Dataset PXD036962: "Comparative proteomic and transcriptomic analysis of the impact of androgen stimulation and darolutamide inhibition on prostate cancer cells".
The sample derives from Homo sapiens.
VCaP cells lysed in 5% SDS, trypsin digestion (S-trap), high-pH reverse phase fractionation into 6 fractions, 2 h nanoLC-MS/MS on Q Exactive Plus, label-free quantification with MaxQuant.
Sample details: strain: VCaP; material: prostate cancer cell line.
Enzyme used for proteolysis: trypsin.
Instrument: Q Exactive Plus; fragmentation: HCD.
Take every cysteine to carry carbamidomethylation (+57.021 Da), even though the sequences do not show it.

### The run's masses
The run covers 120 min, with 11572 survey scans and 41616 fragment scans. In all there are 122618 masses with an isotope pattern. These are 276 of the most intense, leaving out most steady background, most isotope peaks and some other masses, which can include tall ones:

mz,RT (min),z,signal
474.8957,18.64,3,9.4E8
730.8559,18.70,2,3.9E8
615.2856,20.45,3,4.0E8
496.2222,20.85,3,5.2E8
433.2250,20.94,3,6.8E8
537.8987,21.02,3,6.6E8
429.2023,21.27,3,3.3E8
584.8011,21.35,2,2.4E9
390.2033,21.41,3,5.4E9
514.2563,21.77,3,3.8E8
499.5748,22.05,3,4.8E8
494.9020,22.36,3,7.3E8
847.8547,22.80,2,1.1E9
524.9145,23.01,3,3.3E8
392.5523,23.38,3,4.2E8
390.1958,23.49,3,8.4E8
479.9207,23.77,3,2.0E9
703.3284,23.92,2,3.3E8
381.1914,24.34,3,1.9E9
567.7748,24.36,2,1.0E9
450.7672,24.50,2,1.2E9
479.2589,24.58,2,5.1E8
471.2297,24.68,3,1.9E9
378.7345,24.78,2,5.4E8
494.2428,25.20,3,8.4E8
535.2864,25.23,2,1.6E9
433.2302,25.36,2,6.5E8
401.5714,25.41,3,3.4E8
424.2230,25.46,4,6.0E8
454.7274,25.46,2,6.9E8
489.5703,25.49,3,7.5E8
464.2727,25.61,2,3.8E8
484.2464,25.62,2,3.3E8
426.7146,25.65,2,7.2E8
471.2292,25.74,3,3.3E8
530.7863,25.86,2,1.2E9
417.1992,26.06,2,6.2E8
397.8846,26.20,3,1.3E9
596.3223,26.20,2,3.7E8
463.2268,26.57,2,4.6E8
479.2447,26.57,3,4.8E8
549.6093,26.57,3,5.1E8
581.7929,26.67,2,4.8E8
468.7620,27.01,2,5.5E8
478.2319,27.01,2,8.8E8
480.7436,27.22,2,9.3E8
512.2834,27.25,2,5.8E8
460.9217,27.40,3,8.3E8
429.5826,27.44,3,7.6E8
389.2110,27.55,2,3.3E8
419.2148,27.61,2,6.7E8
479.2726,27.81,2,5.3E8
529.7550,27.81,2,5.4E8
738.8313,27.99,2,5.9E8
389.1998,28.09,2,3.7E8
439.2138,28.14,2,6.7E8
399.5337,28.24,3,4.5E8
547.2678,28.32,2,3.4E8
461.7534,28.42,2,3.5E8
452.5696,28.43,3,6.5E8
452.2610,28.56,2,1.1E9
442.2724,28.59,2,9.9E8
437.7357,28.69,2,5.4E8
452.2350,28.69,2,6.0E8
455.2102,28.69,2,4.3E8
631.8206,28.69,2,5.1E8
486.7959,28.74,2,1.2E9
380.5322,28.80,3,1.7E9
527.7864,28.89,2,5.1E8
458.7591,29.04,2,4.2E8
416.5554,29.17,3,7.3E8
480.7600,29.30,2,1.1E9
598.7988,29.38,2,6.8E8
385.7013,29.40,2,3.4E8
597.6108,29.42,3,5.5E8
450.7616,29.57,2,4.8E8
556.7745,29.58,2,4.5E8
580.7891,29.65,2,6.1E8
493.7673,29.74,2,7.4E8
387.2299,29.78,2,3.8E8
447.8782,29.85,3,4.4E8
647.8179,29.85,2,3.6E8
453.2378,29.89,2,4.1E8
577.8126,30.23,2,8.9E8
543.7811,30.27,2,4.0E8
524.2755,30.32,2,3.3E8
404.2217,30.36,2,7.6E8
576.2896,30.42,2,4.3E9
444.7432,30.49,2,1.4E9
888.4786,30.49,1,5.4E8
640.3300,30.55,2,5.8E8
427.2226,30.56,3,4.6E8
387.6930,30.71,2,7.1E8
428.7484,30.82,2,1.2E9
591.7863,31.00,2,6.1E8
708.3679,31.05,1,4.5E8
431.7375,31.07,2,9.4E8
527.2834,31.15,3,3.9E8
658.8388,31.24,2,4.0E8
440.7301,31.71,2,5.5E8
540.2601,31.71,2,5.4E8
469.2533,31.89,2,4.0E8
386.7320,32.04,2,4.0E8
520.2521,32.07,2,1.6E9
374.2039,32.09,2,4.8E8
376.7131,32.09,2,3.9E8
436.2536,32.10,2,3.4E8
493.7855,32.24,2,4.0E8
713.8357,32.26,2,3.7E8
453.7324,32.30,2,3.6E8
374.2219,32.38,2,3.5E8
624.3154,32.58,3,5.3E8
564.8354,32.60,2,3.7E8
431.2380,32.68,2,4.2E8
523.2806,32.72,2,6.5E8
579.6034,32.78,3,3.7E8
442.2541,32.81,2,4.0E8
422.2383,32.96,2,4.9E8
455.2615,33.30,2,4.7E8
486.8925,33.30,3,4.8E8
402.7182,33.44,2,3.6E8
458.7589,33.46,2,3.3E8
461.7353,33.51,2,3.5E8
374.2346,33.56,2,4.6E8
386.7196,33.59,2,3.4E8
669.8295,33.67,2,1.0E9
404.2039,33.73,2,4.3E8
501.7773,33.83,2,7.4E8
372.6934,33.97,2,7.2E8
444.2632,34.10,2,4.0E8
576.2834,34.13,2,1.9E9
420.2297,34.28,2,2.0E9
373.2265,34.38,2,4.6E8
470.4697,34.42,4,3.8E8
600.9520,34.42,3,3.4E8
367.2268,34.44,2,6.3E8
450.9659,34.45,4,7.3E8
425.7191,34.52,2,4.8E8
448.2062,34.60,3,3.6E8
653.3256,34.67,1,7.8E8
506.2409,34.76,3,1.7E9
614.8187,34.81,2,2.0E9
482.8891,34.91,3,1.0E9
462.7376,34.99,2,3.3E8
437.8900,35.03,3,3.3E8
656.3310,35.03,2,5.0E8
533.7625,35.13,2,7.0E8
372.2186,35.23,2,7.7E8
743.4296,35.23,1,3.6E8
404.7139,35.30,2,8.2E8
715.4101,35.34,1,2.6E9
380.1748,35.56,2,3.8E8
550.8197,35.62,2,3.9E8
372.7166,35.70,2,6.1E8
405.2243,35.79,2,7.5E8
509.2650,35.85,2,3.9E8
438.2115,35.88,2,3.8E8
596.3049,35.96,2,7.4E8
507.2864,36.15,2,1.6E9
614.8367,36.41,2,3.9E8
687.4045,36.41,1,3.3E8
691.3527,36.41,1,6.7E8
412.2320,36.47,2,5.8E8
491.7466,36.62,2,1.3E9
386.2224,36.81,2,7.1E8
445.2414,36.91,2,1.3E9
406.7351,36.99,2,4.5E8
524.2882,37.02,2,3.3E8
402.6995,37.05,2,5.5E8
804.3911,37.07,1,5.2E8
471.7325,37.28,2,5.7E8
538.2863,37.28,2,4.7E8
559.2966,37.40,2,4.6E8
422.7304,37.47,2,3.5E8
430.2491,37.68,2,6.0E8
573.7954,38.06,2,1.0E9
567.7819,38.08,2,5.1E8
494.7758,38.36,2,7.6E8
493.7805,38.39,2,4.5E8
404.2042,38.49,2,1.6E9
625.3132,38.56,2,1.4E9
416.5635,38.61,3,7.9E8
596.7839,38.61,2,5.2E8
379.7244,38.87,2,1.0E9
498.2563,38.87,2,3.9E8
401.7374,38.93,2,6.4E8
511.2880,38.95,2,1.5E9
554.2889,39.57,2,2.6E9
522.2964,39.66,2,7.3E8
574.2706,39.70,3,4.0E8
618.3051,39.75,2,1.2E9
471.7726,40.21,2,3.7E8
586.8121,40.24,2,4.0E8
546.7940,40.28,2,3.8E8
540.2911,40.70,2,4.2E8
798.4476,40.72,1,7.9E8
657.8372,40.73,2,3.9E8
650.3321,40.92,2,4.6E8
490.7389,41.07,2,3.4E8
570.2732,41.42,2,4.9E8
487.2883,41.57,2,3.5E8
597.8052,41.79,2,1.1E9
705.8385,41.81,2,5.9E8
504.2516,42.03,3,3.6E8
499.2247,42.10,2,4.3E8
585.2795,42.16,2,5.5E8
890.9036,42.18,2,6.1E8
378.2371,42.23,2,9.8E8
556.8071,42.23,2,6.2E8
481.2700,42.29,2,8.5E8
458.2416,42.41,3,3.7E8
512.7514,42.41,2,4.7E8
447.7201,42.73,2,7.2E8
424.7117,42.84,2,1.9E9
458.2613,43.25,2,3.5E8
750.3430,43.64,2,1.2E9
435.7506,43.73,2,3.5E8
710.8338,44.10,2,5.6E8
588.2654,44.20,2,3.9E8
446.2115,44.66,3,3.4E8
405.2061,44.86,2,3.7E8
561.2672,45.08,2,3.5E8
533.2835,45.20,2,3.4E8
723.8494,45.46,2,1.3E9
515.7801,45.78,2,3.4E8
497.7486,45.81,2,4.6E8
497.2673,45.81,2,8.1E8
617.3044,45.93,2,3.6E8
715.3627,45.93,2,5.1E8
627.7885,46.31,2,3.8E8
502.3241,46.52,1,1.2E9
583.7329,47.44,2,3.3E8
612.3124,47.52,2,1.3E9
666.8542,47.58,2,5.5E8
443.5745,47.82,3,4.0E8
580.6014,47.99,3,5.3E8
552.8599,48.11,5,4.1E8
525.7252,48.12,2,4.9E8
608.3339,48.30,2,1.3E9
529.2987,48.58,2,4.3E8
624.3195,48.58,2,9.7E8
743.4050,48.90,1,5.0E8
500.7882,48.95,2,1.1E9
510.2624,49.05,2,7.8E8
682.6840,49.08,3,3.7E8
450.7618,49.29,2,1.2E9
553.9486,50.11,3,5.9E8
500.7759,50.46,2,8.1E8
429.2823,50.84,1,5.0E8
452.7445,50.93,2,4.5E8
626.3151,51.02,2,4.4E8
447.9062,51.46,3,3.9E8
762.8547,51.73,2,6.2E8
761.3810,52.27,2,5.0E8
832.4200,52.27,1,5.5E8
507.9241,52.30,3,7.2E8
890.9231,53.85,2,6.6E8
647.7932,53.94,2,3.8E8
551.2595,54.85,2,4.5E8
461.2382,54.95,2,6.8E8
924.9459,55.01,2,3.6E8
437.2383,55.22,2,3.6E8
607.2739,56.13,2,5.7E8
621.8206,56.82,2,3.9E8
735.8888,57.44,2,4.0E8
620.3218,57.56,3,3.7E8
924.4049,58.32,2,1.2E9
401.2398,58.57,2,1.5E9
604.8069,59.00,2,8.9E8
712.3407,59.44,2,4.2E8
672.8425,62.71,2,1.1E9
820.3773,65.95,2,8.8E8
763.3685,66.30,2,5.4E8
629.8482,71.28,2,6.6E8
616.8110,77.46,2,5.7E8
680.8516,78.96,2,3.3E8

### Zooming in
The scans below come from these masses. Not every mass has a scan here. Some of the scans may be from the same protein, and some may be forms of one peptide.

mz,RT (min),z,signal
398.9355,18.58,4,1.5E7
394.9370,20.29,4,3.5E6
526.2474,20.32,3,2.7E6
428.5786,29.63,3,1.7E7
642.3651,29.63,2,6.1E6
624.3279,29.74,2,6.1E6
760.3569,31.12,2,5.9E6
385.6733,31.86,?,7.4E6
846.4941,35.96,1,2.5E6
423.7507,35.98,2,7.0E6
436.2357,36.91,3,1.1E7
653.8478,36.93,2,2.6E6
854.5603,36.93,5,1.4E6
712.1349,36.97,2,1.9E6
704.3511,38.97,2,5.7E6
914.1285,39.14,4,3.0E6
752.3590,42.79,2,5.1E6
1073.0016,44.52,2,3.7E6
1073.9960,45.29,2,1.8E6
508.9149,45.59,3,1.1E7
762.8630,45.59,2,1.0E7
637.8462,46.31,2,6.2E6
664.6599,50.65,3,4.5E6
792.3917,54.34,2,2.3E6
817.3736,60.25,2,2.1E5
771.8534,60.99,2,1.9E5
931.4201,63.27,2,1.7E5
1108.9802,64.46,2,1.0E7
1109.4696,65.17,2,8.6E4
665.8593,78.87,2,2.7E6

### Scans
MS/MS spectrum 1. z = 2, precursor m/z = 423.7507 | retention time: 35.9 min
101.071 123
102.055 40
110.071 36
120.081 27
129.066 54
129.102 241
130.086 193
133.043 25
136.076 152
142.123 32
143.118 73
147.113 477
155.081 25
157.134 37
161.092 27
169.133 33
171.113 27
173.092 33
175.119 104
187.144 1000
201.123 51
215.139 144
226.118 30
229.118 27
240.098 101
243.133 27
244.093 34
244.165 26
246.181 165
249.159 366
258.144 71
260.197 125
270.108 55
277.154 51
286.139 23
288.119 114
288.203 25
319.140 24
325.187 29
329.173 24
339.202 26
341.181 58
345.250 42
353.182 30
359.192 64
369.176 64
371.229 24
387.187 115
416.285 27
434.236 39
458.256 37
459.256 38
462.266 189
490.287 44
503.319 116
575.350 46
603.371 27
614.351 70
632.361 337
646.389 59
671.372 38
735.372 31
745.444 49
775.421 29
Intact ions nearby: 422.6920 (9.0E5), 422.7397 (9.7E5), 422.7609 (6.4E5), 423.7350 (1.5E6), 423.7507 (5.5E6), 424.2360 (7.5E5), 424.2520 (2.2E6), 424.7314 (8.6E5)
Best hit: TLESAVVK
Confidence in the match: 0.99
Source protein: Protein prune homolog 2 (PRUNE2, Q8WUY3)
Peak assignments:
102.055,imm. E
129.102,y1-H2O
130.086,y1-NH3
143.118,AV-CO internal
147.113,y1
171.113,AV internal
187.144,a2
215.139,b2
243.133,LE internal
246.181,y2
258.144,SAV internal
270.108,ESA-H2O internal
288.119,ESA internal
345.250,y3
387.187,ESAV internal
416.285,y4
503.319,y5
614.351,y6-H2O
632.361,y6
745.444,y7

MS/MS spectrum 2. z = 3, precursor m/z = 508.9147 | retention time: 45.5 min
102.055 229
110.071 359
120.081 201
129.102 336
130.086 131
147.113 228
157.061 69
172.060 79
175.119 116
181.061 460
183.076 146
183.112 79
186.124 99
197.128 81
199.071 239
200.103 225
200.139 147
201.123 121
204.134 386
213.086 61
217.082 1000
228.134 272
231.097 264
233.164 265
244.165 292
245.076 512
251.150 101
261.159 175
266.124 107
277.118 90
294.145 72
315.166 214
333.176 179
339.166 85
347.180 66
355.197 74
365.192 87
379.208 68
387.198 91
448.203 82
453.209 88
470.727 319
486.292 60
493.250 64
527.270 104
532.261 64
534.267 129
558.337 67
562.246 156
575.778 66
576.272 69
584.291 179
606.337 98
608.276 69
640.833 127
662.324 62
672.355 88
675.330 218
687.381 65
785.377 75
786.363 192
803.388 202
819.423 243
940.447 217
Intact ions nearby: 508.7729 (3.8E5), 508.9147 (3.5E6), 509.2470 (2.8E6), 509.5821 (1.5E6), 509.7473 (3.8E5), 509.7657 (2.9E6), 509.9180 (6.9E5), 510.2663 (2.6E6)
Best hit: DEINLHQLNDEGK
Confidence in the match: 0.99
Source protein: Protein prune homolog 2 (PRUNE2, Q8WUY3)
Peak assignments:
102.055,imm. E
110.071,imm. H
129.102,y1-H2O
130.086,y1-NH3
147.113,y1
186.124,y2-H2O
200.139,IN-CO internal
204.134,y2
217.082,a2
228.134,IN internal
245.076,b2
251.150,LH internal
266.124,HQ internal
315.166,y3-H2O
333.176,y3
365.192,NLH internal
379.208,LHQ internal
448.203,y4
470.727,y8^2+
493.250,NLHQ internal
527.270,y9^2+
562.246,y5
575.778,y10-NH3^2+
584.291,y10^2+
640.833,y11^2+
675.330,y6
785.377,y7-H2O
786.363,y7-NH3
803.388,y7
940.447,y8

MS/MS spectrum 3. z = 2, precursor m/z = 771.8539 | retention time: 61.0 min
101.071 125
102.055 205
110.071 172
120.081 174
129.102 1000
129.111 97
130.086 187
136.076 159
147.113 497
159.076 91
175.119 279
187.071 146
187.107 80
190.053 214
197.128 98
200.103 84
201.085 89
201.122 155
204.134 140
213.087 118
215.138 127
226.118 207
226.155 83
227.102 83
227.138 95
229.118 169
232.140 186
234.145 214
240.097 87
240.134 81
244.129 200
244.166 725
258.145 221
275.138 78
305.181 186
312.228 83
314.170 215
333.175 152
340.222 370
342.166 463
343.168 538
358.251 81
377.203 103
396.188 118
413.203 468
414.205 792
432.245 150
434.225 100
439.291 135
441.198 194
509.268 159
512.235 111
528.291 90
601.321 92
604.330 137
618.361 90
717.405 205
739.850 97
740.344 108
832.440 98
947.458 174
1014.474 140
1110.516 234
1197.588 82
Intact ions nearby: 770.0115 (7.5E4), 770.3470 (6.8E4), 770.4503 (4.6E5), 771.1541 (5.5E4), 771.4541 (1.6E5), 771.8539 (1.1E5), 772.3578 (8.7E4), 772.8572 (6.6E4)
Best hit: (+42.01)-M(+15.99)DKYDDLGLEASK
Confidence in the match: 0.99
Source protein: LIM domain-containing protein 1 (LIMD1, Q9UGP4)
Peak assignments:
102.055,imm. E
129.102,y1-H2O
130.086,y1-NH3
136.076,imm. Y
147.113,y1
190.053,b1
234.145,y2
305.181,y3
434.225,y4
604.330,y6
717.405,y7
739.850,precursor-CH4SO^2+
832.440,y8
947.458,y9
1110.516,y10

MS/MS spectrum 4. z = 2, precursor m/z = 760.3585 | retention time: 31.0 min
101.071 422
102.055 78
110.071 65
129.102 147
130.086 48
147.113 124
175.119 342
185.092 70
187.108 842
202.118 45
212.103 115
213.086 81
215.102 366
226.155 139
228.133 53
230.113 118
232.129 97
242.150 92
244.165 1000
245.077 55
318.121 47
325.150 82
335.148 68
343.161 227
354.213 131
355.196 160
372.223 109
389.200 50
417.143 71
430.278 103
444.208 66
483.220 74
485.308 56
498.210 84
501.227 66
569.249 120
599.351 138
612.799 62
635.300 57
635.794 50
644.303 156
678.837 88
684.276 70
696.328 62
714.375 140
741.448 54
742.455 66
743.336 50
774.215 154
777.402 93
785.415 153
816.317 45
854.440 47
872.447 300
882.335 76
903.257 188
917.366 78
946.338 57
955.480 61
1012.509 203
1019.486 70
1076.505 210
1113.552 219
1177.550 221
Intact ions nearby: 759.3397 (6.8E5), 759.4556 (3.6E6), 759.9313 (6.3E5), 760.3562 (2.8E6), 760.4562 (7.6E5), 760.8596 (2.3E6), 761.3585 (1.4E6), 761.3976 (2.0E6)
Best hit: DVQTGM(+15.99)SADNLQPK
Confidence in the match: 0.99
Source protein: Protein prune homolog 2 (PRUNE2, Q8WUY3)
Peak assignments:
101.071,imm. Q
129.102,y1-H2O
130.086,y1-NH3
147.113,y1
187.108,a2
202.118,QT-CO internal
212.103,QT-H2O internal
215.102,b2
226.155,y2-H2O
228.133,VQ internal
230.113,QT internal
242.150,LQ internal
244.165,y2
325.150,b3-H2O
343.161,b3
354.213,y3-H2O
355.196,y3-NH3
372.223,y3
444.208,b4
483.220,b5-H2O
485.308,y4
501.227,b5
599.351,y5
644.303,y12-H2O^2+
714.375,y6
785.415,y7
854.440,y8-H2O
872.447,y8
955.480,y9-CH4SO
1012.509,y10-CH4SO
1019.486,y9
1076.505,y10
1113.552,y11-CH4SO
1177.550,y11

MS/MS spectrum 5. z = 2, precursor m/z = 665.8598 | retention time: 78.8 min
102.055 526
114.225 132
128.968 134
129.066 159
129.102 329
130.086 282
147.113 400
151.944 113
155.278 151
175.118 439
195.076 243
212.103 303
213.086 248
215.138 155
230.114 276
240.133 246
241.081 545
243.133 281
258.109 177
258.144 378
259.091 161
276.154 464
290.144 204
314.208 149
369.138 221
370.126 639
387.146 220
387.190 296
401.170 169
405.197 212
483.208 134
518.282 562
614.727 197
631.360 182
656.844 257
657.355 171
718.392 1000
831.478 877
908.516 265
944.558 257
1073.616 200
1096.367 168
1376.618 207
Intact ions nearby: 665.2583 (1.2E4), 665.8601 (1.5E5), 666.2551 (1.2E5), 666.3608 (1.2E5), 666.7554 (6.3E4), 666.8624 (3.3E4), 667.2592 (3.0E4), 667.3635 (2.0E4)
Best hit: QEEILSILEEK
Confidence in the match: 0.99
Source protein: Protein prune homolog 2 (PRUNE2, Q8WUY3)
Peak assignments:
102.055,imm. E
129.102,y1-H2O
130.086,y1-NH3
147.113,y1
215.138,EI-CO internal
230.114,a2
241.081,b2-NH3
243.133,EI internal
258.109,b2
258.144,y2-H2O
259.091,EE internal
276.154,y2
314.208,ILS internal
369.138,b3-H2O
370.126,b3-NH3
387.146,b3
387.190,y3-H2O
405.197,y3
483.208,b4-NH3
518.282,y4
631.360,y5
656.844,precursor-H2O^2+
657.355,precursor-NH3^2+
718.392,y6
831.478,y7
908.516,b8-H2O
944.558,y8
1073.616,y9

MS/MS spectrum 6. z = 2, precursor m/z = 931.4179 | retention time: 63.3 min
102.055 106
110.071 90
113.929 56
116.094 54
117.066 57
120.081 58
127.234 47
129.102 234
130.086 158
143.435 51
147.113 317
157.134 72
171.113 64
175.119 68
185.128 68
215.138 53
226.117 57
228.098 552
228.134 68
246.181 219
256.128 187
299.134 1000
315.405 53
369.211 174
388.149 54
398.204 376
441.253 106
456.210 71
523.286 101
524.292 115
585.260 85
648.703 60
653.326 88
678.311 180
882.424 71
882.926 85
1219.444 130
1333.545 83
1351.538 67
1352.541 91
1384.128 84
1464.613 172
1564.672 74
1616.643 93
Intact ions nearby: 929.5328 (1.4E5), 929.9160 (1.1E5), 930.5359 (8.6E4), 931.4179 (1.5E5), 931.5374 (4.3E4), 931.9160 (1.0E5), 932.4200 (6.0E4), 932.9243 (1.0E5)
Best hit: (+27.99)-AQAVLEEDHYGMEDVK
Confidence in the match: 0.40
Not ruled out: another sequence or form (0.60)
Source protein: Lon protease homolog, mitochondrial (LONP1, P36776), if the peptide is right
Peak assignments:
102.055,imm. E
110.071,imm. H
129.102,y1-H2O
130.086,y1-NH3
147.113,y1
171.113,AV internal
228.098,b2
246.181,y2
299.134,b3
398.204,b4
678.311,y6
1333.545,y11-H2O
1351.538,y11
1352.541,y11 M+1
1464.613,y12
1616.643,b14

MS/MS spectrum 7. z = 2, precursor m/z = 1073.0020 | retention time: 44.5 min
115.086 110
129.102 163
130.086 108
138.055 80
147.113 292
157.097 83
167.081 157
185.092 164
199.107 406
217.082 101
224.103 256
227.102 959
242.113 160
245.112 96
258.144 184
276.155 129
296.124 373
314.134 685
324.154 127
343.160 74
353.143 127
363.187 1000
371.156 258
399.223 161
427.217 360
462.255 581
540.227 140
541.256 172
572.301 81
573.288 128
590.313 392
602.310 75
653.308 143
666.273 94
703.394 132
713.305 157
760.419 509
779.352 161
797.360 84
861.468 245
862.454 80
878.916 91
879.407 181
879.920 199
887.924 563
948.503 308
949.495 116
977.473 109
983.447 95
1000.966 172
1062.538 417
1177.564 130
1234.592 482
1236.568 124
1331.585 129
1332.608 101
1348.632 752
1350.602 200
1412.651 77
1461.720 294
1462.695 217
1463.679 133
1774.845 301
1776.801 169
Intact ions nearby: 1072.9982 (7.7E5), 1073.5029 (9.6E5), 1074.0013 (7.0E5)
Best hit: GSPEPSEINGDNSTGLQVSEK
Confidence in the match: 0.99
Source protein: Protein prune homolog 2 (PRUNE2, Q8WUY3)
Peak assignments:
129.102,y1-H2O
130.086,y1-NH3
147.113,y1
157.097,SP-CO internal
167.081,SP-H2O internal
185.092,SP internal
199.107,PE-CO internal
217.082,SE internal
224.103,b3-H2O
227.102,PE internal
242.113,b3
258.144,y2-H2O
276.155,y2
296.124,SPE-H2O internal
314.134,SPE internal
324.154,PEP internal
343.160,a4
353.143,b4-H2O
363.187,y3
371.156,b4
427.217,PSEI internal
462.255,y4
540.227,PEPSE internal
572.301,y5-H2O
573.288,y5-NH3
590.313,y5
666.273,b7-H2O
703.394,y6
760.419,y7
779.352,b8-H2O
797.360,b8
861.468,y8
878.916,y17-H2O^2+
879.407,y17-NH3^2+
887.924,y17^2+
948.503,y9
1000.966,y19^2+
1062.538,y10
1177.564,y11
1234.592,y12
1348.632,y13
1461.720,y14
1774.845,y17

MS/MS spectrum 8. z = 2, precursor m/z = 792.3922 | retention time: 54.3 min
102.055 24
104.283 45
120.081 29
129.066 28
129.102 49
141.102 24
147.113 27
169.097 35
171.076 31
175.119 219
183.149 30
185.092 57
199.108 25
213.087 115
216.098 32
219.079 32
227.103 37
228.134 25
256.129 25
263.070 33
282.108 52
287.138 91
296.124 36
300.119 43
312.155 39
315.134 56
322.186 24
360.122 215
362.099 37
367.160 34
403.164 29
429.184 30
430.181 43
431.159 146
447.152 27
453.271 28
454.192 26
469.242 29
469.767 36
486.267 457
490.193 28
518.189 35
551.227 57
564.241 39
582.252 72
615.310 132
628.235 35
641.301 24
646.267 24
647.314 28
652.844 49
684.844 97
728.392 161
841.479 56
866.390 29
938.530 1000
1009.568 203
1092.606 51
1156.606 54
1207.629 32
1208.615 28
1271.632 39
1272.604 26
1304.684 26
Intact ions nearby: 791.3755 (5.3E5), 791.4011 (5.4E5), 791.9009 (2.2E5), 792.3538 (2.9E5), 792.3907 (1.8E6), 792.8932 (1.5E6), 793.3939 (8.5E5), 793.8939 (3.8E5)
Best hit: GASPDM(+15.99)APILEPVDR
Confidence in the match: 0.99
Source protein: Protein prune homolog 2 (PRUNE2, Q8WUY3)
Peak assignments:
102.055,imm. E
129.066,b2
141.102,AP-CO internal
169.097,AP internal
175.119,y1
185.092,SP internal
199.108,EP-CO internal
213.087,PD internal
216.098,b3
219.079,M(+15.99)A internal
227.103,EP internal
256.129,ASP internal
263.070,DM(+15.99) internal
282.108,SPD-H2O internal
300.119,SPD internal
312.155,PVD internal
360.122,PDM(+15.99) internal
431.159,PDM(+15.99)A internal
447.152,SPDM(+15.99) internal
453.271,PILE internal
469.242,y4-NH3
469.767,y8^2+
486.267,y4
582.252,b7-CH4SO
615.310,y5
628.235,b7-H2O
652.844,y12-CH4SO^2+
684.844,y12^2+
728.392,y6
841.479,y7
938.530,y8
1009.568,y9
1092.606,y10-CH4SO
1156.606,y10
1207.629,y11-CH4SO
1271.632,y11
1304.684,y12-CH4SO

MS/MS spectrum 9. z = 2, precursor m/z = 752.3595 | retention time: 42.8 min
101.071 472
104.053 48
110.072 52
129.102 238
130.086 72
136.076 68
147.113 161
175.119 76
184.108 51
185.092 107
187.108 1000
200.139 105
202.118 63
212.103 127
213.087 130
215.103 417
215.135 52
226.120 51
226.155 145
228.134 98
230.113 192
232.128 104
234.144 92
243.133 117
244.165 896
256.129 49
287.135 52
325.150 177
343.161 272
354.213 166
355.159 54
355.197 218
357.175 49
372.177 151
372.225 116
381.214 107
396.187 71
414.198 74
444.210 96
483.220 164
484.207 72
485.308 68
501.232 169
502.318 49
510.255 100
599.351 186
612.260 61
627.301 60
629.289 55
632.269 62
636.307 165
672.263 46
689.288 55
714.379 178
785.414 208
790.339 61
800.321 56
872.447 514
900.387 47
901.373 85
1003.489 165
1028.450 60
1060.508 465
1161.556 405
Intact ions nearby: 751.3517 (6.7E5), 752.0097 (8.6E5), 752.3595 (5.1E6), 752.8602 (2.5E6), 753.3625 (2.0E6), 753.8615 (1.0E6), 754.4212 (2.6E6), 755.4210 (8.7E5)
Relative to scan 4, the neutral mass is about 16.00 Da lighter. The peaks in common include that scan's y1, y2, y3, y4, y5, y6, y7 and y8. Moved by the same mass: that scan's y9 to 1003.489, y10 to 1060.508, y11 to 1161.556.
Best hit: DVQTGMSADNLQPK
Confidence in the match: 0.99
Source protein: Protein prune homolog 2 (PRUNE2, Q8WUY3)
Peak assignments:
101.071,imm. Q
104.053,imm. M
129.102,y1-H2O
130.086,y1-NH3
147.113,y1
187.108,a2
200.139,VQ-CO internal
202.118,QT-CO internal
212.103,QT-H2O internal
215.103,b2
226.120,QP internal
226.155,y2-H2O
228.134,VQ internal
230.113,QT internal
244.165,y2
287.135,QTG internal
325.150,b3-H2O
343.161,b3
354.213,y3-H2O
355.197,y3-NH3
372.225,y3
414.198,ADNL internal
444.210,b4
483.220,b5-H2O
484.207,b5-NH3
485.308,y4
501.232,b5
599.351,y5
632.269,b6
636.307,y12-H2O^2+
714.379,y6
785.414,y7
790.339,b8
872.447,y8
1003.489,y9
1060.508,y10
1161.556,y11

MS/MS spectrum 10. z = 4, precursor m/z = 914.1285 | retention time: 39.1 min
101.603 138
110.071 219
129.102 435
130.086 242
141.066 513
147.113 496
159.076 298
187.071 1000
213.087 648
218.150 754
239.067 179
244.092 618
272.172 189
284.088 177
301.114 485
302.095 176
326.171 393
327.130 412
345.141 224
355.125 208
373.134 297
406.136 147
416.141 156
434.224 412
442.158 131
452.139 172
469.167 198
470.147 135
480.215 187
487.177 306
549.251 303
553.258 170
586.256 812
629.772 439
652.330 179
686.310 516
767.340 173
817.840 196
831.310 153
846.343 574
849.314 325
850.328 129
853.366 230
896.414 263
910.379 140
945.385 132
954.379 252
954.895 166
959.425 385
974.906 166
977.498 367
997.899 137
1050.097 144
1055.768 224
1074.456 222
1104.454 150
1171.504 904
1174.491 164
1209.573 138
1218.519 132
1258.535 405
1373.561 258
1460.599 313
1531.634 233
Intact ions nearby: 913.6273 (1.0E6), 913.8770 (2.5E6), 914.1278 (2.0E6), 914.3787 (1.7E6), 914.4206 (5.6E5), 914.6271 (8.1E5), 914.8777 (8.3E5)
Best hit: ADGENPDILTHCEHDSNSQASDSPDICHDSEAK with an M+2 precursor
Confidence in the match: 0.90
Not ruled out: ADGENPDILTHCEHDSN(+0.98)SQASDSPDICHDSEAK with an M+1 precursor (0.05)
Source protein: Protein prune homolog 2 (PRUNE2, Q8WUY3)
Peak assignments (first sequence):
110.071,imm. H
129.102,y1-H2O
130.086,y1-NH3
147.113,y1
159.076,a2
187.071,b2
213.087,PD internal
218.150,y2
244.092,b3
301.114,GEN internal
326.171,PDI internal
327.130,NPD internal
345.141,a4
355.125,b4-H2O
373.134,b4
416.141,DGEN internal
434.224,y4
469.167,b5-H2O
470.147,b5-NH3
480.215,y8^2+
487.177,b5
549.251,y5
586.256,y10^2+
629.772,y11^2+
686.310,y6
846.343,y7
959.425,y8
1055.768,y28^3+
1074.456,y9
1171.504,y10
1258.535,y11
1373.561,y12
1460.599,y13
1531.634,y14

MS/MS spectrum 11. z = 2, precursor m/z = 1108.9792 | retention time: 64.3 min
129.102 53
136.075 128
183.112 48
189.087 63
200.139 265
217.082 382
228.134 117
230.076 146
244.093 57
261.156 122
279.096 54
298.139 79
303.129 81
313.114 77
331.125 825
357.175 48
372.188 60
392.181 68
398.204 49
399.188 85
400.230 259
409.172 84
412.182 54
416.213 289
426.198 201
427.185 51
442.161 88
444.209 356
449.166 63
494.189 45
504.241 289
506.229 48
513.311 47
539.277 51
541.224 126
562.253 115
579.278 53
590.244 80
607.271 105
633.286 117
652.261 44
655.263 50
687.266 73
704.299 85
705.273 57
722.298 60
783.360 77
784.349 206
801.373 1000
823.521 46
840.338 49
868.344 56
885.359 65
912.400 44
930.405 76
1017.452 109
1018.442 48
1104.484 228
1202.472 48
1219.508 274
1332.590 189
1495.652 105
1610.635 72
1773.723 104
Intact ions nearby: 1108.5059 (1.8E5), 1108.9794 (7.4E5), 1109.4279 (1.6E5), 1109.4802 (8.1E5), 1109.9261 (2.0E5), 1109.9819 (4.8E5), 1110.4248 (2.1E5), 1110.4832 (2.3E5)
Best hit: SENIYDYLDSSEPAENENK
Confidence in the match: 0.99
Source protein: Protein prune homolog 2 (PRUNE2, Q8WUY3)
Peak assignments:
129.102,y1-H2O
136.075,imm. Y
189.087,a2
200.139,NI-CO internal
217.082,b2
228.134,NI internal
244.093,EN internal
261.156,y2
279.096,YD internal
298.139,EPA internal
303.129,a3
313.114,b3-H2O
331.125,b3
357.175,ENI internal
372.188,y3-H2O
392.181,IYD internal
412.182,PAEN internal
416.213,a4
426.198,b4-H2O
427.185,b4-NH3
442.161,YDY internal
444.209,b4
504.241,y4
541.224,PAENE internal
579.278,a5
590.244,b5-NH3
607.271,b5
633.286,y5
705.273,b6-NH3
722.298,b6
783.360,y7-H2O
784.349,y7-NH3
801.373,y7
885.359,b7
912.400,y8-H2O
1017.452,y9
1104.484,y10
1202.472,y11-NH3
1219.508,y11
1332.590,y12
1495.652,y13

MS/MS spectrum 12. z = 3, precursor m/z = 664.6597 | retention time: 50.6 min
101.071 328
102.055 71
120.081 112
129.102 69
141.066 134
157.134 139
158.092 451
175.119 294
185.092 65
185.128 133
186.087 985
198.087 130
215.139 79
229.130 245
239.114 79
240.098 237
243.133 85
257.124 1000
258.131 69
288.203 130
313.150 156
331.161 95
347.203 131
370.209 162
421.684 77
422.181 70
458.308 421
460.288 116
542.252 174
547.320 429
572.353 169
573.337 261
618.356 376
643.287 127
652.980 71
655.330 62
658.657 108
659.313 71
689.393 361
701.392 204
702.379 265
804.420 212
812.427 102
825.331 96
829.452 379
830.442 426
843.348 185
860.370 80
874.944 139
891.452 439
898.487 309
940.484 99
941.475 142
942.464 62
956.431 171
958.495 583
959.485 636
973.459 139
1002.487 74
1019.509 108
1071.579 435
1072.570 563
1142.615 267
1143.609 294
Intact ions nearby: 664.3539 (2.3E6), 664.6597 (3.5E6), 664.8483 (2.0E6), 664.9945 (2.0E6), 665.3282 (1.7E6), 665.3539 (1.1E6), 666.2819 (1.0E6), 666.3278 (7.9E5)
Best hit: QDTERETLQSDAASLATR
Confidence in the match: 0.99
Source protein: Protein prune homolog 2 (PRUNE2, Q8WUY3)
Peak assignments:
101.071,a1
102.055,imm. E
158.092,y1-NH3
175.119,y1
347.203,y3
421.684,b7-H2O^2+
422.181,b7-NH3^2+
460.288,y4
542.252,b9-H2O^2+
547.320,y5
618.356,y6
643.287,b11-H2O^2+
658.657,precursor-H2O^3+
689.393,y7
804.420,y8
843.348,b7-NH3
860.370,b7
874.944,y16^2+
891.452,y9
956.431,b8-NH3
973.459,b8
1002.487,y10-NH3
1019.509,y10
Further peaks fit a co-eluting peptide: NAALEQENGLLR (2+), giving b2 186.087, b3 257.124, y2 288.203, b4 370.209, y4 458.308, y5 572.353, y6 701.392, y7 829.452, y8 958.495, y9 1071.579, y10 1142.615

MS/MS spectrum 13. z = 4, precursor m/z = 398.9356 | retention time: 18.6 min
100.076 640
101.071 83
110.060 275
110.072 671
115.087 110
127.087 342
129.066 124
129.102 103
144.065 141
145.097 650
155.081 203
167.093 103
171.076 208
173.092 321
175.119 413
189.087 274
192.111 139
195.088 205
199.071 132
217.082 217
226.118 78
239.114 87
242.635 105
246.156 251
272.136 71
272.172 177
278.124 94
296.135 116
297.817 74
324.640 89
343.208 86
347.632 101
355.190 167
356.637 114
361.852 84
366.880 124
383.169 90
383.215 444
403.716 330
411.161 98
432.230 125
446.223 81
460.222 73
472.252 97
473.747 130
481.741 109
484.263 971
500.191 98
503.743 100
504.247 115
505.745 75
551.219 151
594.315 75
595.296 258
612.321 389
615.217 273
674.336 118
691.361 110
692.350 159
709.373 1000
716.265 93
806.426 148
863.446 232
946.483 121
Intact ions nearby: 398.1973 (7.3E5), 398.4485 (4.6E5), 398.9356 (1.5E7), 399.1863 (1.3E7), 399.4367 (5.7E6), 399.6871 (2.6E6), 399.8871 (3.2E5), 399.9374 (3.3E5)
Best hit: ATDTGHM(+15.99)GPPQTHAR
Confidence in the match: 0.99
Source protein: Protein prune homolog 2 (PRUNE2, Q8WUY3)
Peak assignments:
101.071,imm. Q
110.072,imm. H
145.097,a2
155.081,b2-H2O
167.093,GH-CO internal
173.092,b2
175.119,y1
189.087,TD-CO internal
192.111,y3^2+
195.088,GH internal
199.071,TD-H2O internal
217.082,TD internal
226.118,PQ internal
239.114,TH internal
242.635,y4^2+
246.156,y2
278.124,TGH-H2O internal
296.135,TGH internal
355.190,y6^2+
356.637,b7-H2O^2+
383.215,y3
403.716,y7^2+
411.161,DTGH internal
432.230,y8^2+
473.747,y9-CH4SO^2+
484.263,y4
505.745,y9^2+
594.315,y5-H2O
595.296,y5-NH3
612.321,y5
691.361,y6-H2O
692.350,y6-NH3
709.373,y6
806.426,y7
863.446,y8
946.483,y9-CH4SO

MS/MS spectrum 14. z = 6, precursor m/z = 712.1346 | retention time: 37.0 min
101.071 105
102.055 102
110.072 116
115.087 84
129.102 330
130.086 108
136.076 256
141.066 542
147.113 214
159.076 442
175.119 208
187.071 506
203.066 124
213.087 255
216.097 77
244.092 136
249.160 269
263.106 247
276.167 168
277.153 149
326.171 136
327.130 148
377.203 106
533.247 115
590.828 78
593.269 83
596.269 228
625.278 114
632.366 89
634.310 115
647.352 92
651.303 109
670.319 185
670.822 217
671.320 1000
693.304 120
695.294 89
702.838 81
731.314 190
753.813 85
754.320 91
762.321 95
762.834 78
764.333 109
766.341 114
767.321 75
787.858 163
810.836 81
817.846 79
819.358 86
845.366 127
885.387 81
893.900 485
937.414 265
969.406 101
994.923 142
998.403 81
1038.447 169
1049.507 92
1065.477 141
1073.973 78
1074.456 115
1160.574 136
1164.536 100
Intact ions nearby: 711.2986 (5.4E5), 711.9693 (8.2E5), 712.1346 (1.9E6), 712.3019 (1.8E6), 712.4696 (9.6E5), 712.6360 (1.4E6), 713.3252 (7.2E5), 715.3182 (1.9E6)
Best hit: ADGENPDILTHCEHDSNSQASDSPDICHDSEAKQETEK with an M+1 precursor
Confidence in the match: 0.70
Not ruled out: ADGEN(+0.98)PDILTHCEHDSNSQASDSPDICHDSEAKQETEK (0.10); ADGENPDILTHCEHDSN(+0.98)SQASDSPDICHDSEAKQETEK (0.10); another sequence or form (0.10)
Source protein: Protein prune homolog 2 (PRUNE2, Q8WUY3)
Peak assignments (first sequence):
101.071,imm. Q
102.055,imm. E
110.072,imm. H
129.102,y1-H2O
130.086,y1-NH3
147.113,y1
159.076,a2
187.071,b2
216.097,a3
244.092,b3
326.171,PDI internal
327.130,NPD internal
377.203,y3
596.269,y15^3+
625.278,y16^3+
634.310,y5
651.303,y11^2+
731.314,y12^2+
787.858,y13^2+
845.366,y14^2+
885.387,y15-NH3^2+
893.900,y15^2+
937.414,y16^2+
994.923,y17^2+
1038.447,y18^2+
1049.507,y9
1073.973,y19^2+
1164.536,y10

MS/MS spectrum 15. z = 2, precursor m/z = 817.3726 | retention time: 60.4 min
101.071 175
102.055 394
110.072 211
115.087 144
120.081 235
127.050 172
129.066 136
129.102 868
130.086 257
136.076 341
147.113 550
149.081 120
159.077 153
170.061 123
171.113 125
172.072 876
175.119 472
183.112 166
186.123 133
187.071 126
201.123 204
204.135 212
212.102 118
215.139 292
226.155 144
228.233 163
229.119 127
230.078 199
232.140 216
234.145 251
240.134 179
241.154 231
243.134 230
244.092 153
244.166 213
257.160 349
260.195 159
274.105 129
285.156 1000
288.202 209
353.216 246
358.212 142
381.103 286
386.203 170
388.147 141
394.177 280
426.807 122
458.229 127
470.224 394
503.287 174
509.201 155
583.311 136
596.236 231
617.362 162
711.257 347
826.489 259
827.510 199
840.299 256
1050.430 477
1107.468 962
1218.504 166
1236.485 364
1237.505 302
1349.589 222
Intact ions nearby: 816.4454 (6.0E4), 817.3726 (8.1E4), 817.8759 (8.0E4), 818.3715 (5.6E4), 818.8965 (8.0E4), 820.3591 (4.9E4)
Best hit: GNLLEGPLEDSDCSK
Confidence in the match: 0.99
Source protein: Very large A-kinase anchor protein (CRYBG3, Q68DQ2)
Peak assignments:
102.055,imm. E
129.102,y1-H2O
130.086,y1-NH3
147.113,y1
172.072,b2
234.145,y2
257.160,a3
285.156,b3
394.177,y3
509.201,y4
596.236,y5
711.257,y6
840.299,y7
1050.430,y9
1107.468,y10
1218.504,y11-H2O
1236.485,y11
1349.589,y12

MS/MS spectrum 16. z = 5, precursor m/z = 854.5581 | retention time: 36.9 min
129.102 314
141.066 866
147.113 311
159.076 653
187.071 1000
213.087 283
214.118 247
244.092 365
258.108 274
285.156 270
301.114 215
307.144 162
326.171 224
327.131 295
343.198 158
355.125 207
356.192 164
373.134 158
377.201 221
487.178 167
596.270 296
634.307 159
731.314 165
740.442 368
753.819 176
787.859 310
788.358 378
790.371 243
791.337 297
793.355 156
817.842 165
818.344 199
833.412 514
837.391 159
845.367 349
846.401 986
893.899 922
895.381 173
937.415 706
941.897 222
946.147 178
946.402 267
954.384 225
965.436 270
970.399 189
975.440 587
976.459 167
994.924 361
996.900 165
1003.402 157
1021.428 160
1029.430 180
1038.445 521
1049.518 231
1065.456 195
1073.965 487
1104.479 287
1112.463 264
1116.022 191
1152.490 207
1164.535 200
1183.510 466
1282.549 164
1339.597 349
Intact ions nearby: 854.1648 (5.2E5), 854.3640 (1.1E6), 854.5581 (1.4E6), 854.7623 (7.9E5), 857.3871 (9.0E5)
Best hit: ADGENPDILTHCEHDSNSQASDSPDICHDSEAKQETEK with an M+2 precursor
Confidence in the match: 0.40
Not ruled out: ADGENPDILTHCEHDSNSQ(+0.98)ASDSPDICHDSEAKQETEK with an M+1 precursor (0.30); ADGENPDILTHCEHDSN(+0.98)SQASDSPDICHDSEAKQETEK with an M+1 precursor (0.30)
Source protein: Protein prune homolog 2 (PRUNE2, Q8WUY3)
Peak assignments (first sequence):
129.102,y1-H2O
147.113,y1
159.076,a2
187.071,b2
213.087,PD internal
244.092,b3
258.108,QE internal
301.114,GEN internal
326.171,PDI internal
327.131,NPD internal
355.125,b4-H2O
373.134,b4
377.201,y3
487.178,b5
596.270,y15^3+
634.307,y5
731.314,y12^2+
787.859,y13^2+
788.358,y13^2+ M+1
845.367,y14^2+
893.899,y15^2+
937.415,y16^2+
994.924,y17^2+
996.900,b18^2+
1029.430,y18-H2O^2+
1038.445,y18^2+
1049.518,y9
1065.456,y19-NH3^2+
1073.965,y19^2+
1152.490,y30^3+
1164.535,y10

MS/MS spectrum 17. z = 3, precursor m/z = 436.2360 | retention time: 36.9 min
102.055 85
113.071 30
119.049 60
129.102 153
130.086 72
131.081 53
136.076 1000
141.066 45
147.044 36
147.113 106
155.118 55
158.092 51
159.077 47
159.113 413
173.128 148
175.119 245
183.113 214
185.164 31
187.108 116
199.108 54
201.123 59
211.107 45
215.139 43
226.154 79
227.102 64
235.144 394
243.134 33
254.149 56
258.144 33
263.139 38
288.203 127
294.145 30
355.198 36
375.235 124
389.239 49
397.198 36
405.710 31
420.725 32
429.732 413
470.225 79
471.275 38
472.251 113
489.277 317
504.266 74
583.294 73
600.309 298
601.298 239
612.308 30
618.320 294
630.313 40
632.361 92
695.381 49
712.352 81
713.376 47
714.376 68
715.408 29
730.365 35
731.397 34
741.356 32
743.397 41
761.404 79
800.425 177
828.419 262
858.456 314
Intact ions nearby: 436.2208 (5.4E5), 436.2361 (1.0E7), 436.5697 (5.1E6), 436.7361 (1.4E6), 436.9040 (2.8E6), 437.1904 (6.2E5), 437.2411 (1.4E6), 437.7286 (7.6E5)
Best hit: YVSVPEKDLEK
Confidence in the match: 0.99
Source protein: Protein prune homolog 2 (PRUNE2, Q8WUY3)
Peak assignments:
102.055,imm. E
129.102,y1-H2O
130.086,y1-NH3
136.076,imm. Y
147.113,y1
235.144,a2
258.144,y2-H2O
263.139,b2
355.198,PEK internal
389.239,y3
420.725,y7-H2O^2+
429.732,y7^2+
470.225,PEKD internal
504.266,y4
632.361,y5
712.352,PEKDLE internal
743.397,y6-H2O
761.404,y6
858.456,y7

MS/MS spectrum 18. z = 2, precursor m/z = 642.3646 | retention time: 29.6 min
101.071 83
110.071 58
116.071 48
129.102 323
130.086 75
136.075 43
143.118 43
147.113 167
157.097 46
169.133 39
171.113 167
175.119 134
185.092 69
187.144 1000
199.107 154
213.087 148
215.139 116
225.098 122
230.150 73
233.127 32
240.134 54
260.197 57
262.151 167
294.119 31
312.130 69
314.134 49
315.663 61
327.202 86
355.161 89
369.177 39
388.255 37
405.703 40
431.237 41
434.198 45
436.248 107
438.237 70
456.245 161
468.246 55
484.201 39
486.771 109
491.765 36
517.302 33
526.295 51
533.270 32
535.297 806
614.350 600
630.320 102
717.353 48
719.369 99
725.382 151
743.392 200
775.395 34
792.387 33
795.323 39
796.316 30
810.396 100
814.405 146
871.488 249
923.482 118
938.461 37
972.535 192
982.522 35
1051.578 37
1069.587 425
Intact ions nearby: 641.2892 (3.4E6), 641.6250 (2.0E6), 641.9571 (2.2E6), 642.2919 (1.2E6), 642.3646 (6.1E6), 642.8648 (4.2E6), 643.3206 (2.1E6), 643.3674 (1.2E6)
Best hit: TIPTKEPEQIK
Confidence in the match: 0.99
Source protein: Protein prune homolog 2 (PRUNE2, Q8WUY3)
Peak assignments:
101.071,imm. Q
129.102,y1-H2O
130.086,y1-NH3
147.113,y1
171.113,PT-CO internal
187.144,a2
199.107,PT internal
215.139,b2
230.150,TK internal
260.197,y2
327.202,PTK internal
355.161,PEQ internal
388.255,y3
436.248,y7^2+
456.245,PTKE internal
468.246,PEQI internal
484.201,EPEQ internal
486.771,y8^2+
517.302,y4
526.295,y9-H2O^2+
535.297,y9^2+
614.350,y5
725.382,y6-H2O
743.392,y6
871.488,y7
972.535,y8
1051.578,y9-H2O
1069.587,y9
Further peaks fit a co-eluting peptide: SHSPSSPDPDTPSPVGDSR (3+), giving y1 175.119, b2 225.098, y2 262.151, b3 312.130, y4 434.198, y5 533.270, y6 630.320, y7 717.353, b8 795.323, y8 814.405

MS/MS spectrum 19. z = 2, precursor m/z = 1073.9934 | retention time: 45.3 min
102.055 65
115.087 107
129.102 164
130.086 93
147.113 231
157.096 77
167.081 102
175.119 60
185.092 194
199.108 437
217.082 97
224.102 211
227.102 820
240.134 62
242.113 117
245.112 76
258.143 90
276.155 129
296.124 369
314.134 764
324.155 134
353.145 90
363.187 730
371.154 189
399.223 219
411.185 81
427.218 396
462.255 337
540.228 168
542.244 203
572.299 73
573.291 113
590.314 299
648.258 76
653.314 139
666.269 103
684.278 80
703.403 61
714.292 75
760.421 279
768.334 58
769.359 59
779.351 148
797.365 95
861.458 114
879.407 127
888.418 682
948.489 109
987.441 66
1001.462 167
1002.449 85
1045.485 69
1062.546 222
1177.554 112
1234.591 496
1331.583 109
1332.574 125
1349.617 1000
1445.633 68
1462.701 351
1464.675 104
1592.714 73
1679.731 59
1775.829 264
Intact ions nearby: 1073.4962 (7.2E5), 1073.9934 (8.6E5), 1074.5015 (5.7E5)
Best hit: GSPEPSEIN(+0.98)GDNSTGLQVSEK with an M+1 precursor
Confidence in the match: 0.90
Source protein: Protein prune homolog 2 (PRUNE2, Q8WUY3)
Peak assignments:
102.055,imm. E
129.102,y1-H2O
130.086,y1-NH3
147.113,y1
157.096,SP-CO internal
167.081,SP-H2O internal
185.092,SP internal
199.108,PE-CO internal
217.082,SE internal
224.102,b3-H2O
227.102,PE internal
242.113,b3
258.143,y2-H2O
276.155,y2
296.124,SPE-H2O internal
314.134,SPE internal
324.155,PEP internal
353.145,b4-H2O
363.187,y3
371.154,b4
411.185,SPEP internal
427.218,PSEI internal
462.255,y4
540.228,PEPSE internal
542.244,PSEIN(+0.98) internal
572.299,y5-H2O
573.291,y5-NH3
590.314,y5
653.314,PEPSEI internal
666.269,b7-H2O
684.278,b7
703.403,y6
760.421,y7
779.351,b8-H2O
797.365,b8
861.458,y8
879.407,y17-H2O^2+
888.418,y17^2+
948.489,y9
1001.462,y19^2+
1062.546,y10
1177.554,y11
1234.591,y12
1332.574,y13-NH3
1349.617,y13
1462.701,y14
1775.829,y17

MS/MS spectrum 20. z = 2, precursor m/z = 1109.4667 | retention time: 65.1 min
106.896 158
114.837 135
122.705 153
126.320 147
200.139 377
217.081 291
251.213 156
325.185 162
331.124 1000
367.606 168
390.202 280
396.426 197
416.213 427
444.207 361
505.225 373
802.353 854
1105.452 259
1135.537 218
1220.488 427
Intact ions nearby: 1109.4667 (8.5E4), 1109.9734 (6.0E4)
Relative to scan 11, this peptide measures about 0.97 Da heavier. Shared peaks include scan 11's b2, b3 and b4. Moved by the same mass: scan 11's y4 to 505.225, y7 to 802.353, y10 to 1105.452, y11 to 1220.488.
Best hit: SENIYDYLDSSEPAEN(+0.98)ENK
Confidence in the match: 0.70
Not ruled out: SENIYDYLDSSEPAENEN(+0.98)K (0.20)
Source protein: Protein prune homolog 2 (PRUNE2, Q8WUY3)
Peak assignments (first sequence):
217.081,b2
331.124,b3
390.202,y3
416.213,a4
444.207,b4
505.225,y4
802.353,y7
1105.452,y10
1220.488,y11

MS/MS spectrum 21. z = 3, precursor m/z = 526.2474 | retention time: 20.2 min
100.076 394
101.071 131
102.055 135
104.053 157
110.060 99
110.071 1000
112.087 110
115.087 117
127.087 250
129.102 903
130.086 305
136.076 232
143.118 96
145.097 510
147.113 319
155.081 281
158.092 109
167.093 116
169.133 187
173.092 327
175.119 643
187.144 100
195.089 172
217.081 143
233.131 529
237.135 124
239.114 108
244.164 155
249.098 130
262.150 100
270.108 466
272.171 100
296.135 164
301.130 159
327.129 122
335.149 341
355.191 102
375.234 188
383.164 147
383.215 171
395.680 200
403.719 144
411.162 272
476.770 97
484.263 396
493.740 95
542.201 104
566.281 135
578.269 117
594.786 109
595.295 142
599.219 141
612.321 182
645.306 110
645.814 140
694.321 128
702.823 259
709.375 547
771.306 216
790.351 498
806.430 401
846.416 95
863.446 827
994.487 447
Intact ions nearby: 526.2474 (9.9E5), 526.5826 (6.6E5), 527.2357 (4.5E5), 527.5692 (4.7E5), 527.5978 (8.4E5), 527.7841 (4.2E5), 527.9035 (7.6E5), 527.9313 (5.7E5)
Relative to scan 13, the neutral mass is about 15.99 Da lighter. Recurring here: scan 13's y3, y4, y5, y6, y6^2+, y7, y7^2+ and y8.
Best hit: ATDTGHMGPPQTHAR
Confidence in the match: 0.99
Source protein: Protein prune homolog 2 (PRUNE2, Q8WUY3)
Peak assignments:
101.071,imm. Q
104.053,imm. M
110.071,imm. H
112.087,imm. R-NH3
145.097,a2
155.081,b2-H2O
158.092,y1-NH3
167.093,GH-CO internal
173.092,b2
175.119,y1
195.089,GH internal
217.081,TD internal
239.114,TH internal
270.108,b3-H2O
296.135,TGH internal
355.191,y6^2+
383.215,y3
403.719,y7^2+
411.162,DTGH internal
484.263,y4
566.281,y10^2+
594.786,y11^2+
595.295,y5-NH3
612.321,y5
645.306,y12^2+
694.321,y13-NH3^2+
702.823,y13^2+
709.375,y6
771.306,b8
806.430,y7
846.416,y8-NH3
863.446,y8
994.487,y9

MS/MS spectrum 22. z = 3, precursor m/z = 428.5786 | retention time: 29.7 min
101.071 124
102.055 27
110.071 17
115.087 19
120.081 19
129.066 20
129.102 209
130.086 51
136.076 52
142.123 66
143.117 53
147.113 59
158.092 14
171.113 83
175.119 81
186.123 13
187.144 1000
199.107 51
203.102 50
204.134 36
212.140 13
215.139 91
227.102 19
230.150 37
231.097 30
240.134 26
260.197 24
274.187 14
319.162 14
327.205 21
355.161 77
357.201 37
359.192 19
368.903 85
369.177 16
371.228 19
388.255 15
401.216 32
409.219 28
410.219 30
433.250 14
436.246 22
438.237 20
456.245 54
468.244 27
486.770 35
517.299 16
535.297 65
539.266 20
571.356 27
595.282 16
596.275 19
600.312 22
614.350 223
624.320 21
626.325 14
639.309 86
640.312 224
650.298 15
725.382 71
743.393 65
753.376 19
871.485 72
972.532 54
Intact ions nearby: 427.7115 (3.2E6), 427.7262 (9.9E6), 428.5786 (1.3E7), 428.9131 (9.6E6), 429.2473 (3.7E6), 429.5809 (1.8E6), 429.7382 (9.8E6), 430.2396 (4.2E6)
Same neutral mass as scan 18, in a different charge state and at about the same time. Recurring here: scan 18's y4, y5, y6, y7, y7^2+, y8, y8^2+ and y9^2+.
Best hit: TIPTKEPEQIK
Confidence in the match: 0.99
Source protein: Protein prune homolog 2 (PRUNE2, Q8WUY3)
Peak assignments:
101.071,imm. Q
102.055,imm. E
129.102,y1-H2O
130.086,y1-NH3
147.113,y1
171.113,PT-CO internal
187.144,a2
199.107,PT internal
212.140,TK-H2O internal
215.139,b2
227.102,EP internal
230.150,TK internal
260.197,y2
355.161,PEQ internal
357.201,y9^3+
359.192,TKE internal
371.228,y3-NH3
388.255,y3
436.246,y7^2+
456.245,PTKE internal
468.244,PEQI internal
486.770,y8^2+
517.299,y4
535.297,y9^2+
614.350,y5
725.382,y6-H2O
743.393,y6
871.485,y7
972.532,y8

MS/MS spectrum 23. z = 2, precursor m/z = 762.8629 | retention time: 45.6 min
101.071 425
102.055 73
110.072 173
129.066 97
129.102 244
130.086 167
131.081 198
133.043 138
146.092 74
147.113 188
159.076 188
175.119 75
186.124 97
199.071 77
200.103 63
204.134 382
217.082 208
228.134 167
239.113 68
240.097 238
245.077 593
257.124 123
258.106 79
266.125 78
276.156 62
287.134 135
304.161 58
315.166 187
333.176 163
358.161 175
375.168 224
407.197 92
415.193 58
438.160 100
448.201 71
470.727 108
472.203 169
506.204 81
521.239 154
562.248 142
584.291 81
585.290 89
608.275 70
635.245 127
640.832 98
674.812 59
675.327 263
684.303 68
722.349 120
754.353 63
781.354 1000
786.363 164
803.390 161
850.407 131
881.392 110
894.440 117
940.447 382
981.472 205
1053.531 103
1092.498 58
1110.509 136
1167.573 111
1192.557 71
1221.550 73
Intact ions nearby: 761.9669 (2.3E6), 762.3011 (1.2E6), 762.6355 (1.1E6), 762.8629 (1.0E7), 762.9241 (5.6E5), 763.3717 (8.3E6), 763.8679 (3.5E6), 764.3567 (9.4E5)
The same neutral mass as scan 2, at another charge and at about the same time. Shared peaks include scan 2's y4, y5, y6, y7, y8, y8^2+, y10^2+ and y11^2+.
Best hit: DEINLHQLNDEGK
Confidence in the match: 0.90
Source protein: Protein prune homolog 2 (PRUNE2, Q8WUY3)
Peak assignments:
101.071,imm. Q
102.055,imm. E
110.072,imm. H
129.102,y1-H2O
130.086,y1-NH3
147.113,y1
186.124,y2-H2O
204.134,y2
217.082,a2
228.134,IN internal
245.077,b2
266.125,HQ internal
315.166,y3-H2O
333.176,y3
358.161,b3
448.201,y4
470.727,y8^2+
472.203,b4
562.248,y5
584.291,y10^2+
585.290,b5
640.832,y11^2+
675.327,y6
722.349,b6
754.353,precursor-NH3^2+
786.363,y7-NH3
803.390,y7
850.407,b7
940.447,y8
1053.531,y9
1167.573,y10
1192.557,b10

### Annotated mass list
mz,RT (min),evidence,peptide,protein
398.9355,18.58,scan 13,ATDTGHM(+15.99)GPPQTHAR,PRUNE2
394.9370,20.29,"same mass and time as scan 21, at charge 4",ATDTGHMGPPQTHAR,PRUNE2
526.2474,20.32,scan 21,ATDTGHMGPPQTHAR,PRUNE2
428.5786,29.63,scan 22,TIPTKEPEQIK,PRUNE2
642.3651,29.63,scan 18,TIPTKEPEQIK,PRUNE2
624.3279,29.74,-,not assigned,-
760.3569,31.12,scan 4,DVQTGM(+15.99)SADNLQPK,PRUNE2
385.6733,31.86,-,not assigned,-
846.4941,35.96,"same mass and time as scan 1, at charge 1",TLESAVVK,PRUNE2
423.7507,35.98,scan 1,TLESAVVK,PRUNE2
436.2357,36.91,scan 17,YVSVPEKDLEK,PRUNE2
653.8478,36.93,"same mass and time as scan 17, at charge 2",YVSVPEKDLEK,PRUNE2
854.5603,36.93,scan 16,ADGENPDILTHCEHDSNSQASDSPDICHDSEAKQETEK with an M+2 precursor (uncertain),PRUNE2
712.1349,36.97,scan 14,ADGENPDILTHCEHDSNSQASDSPDICHDSEAKQETEK with an M+1 precursor (uncertain),PRUNE2
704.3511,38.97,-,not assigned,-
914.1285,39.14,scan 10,ADGENPDILTHCEHDSNSQASDSPDICHDSEAK with an M+2 precursor,PRUNE2
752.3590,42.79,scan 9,DVQTGMSADNLQPK,PRUNE2
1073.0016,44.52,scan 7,GSPEPSEINGDNSTGLQVSEK,PRUNE2
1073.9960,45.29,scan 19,GSPEPSEIN(+0.98)GDNSTGLQVSEK with an M+1 precursor,PRUNE2
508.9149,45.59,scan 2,DEINLHQLNDEGK,PRUNE2
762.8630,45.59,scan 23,DEINLHQLNDEGK,PRUNE2
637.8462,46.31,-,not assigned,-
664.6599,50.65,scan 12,QDTERETLQSDAASLATR,PRUNE2
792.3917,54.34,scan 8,GASPDM(+15.99)APILEPVDR,PRUNE2
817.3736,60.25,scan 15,GNLLEGPLEDSDCSK,CRYBG3
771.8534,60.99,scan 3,(+42.01)-M(+15.99)DKYDDLGLEASK,LIMD1
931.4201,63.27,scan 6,(+27.99)-AQAVLEEDHYGMEDVK (only a guess),"LONP1, if the peptide is right"
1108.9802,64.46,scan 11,SENIYDYLDSSEPAENENK,PRUNE2
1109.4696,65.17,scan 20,SENIYDYLDSSEPAEN(+0.98)ENK (site uncertain),PRUNE2
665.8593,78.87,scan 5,QEEILSILEEK,PRUNE2

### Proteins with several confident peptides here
- Scans 1, 2, 4, 5, 7, 8, 9, 10, 11, 12, 13, 14, 16, 17, 18, 19, 20, 21, 22 and 23: 13 peptides of Protein prune homolog 2 (PRUNE2, Q8WUY3). These scans cover residues 90-102, 119-126, 188-198, 638-652, 1286-1303, 1414-1427, 1455-1465, 1734-1752, 2082-2119, 2188-2223 and 2518-2528 of its 3088 residues.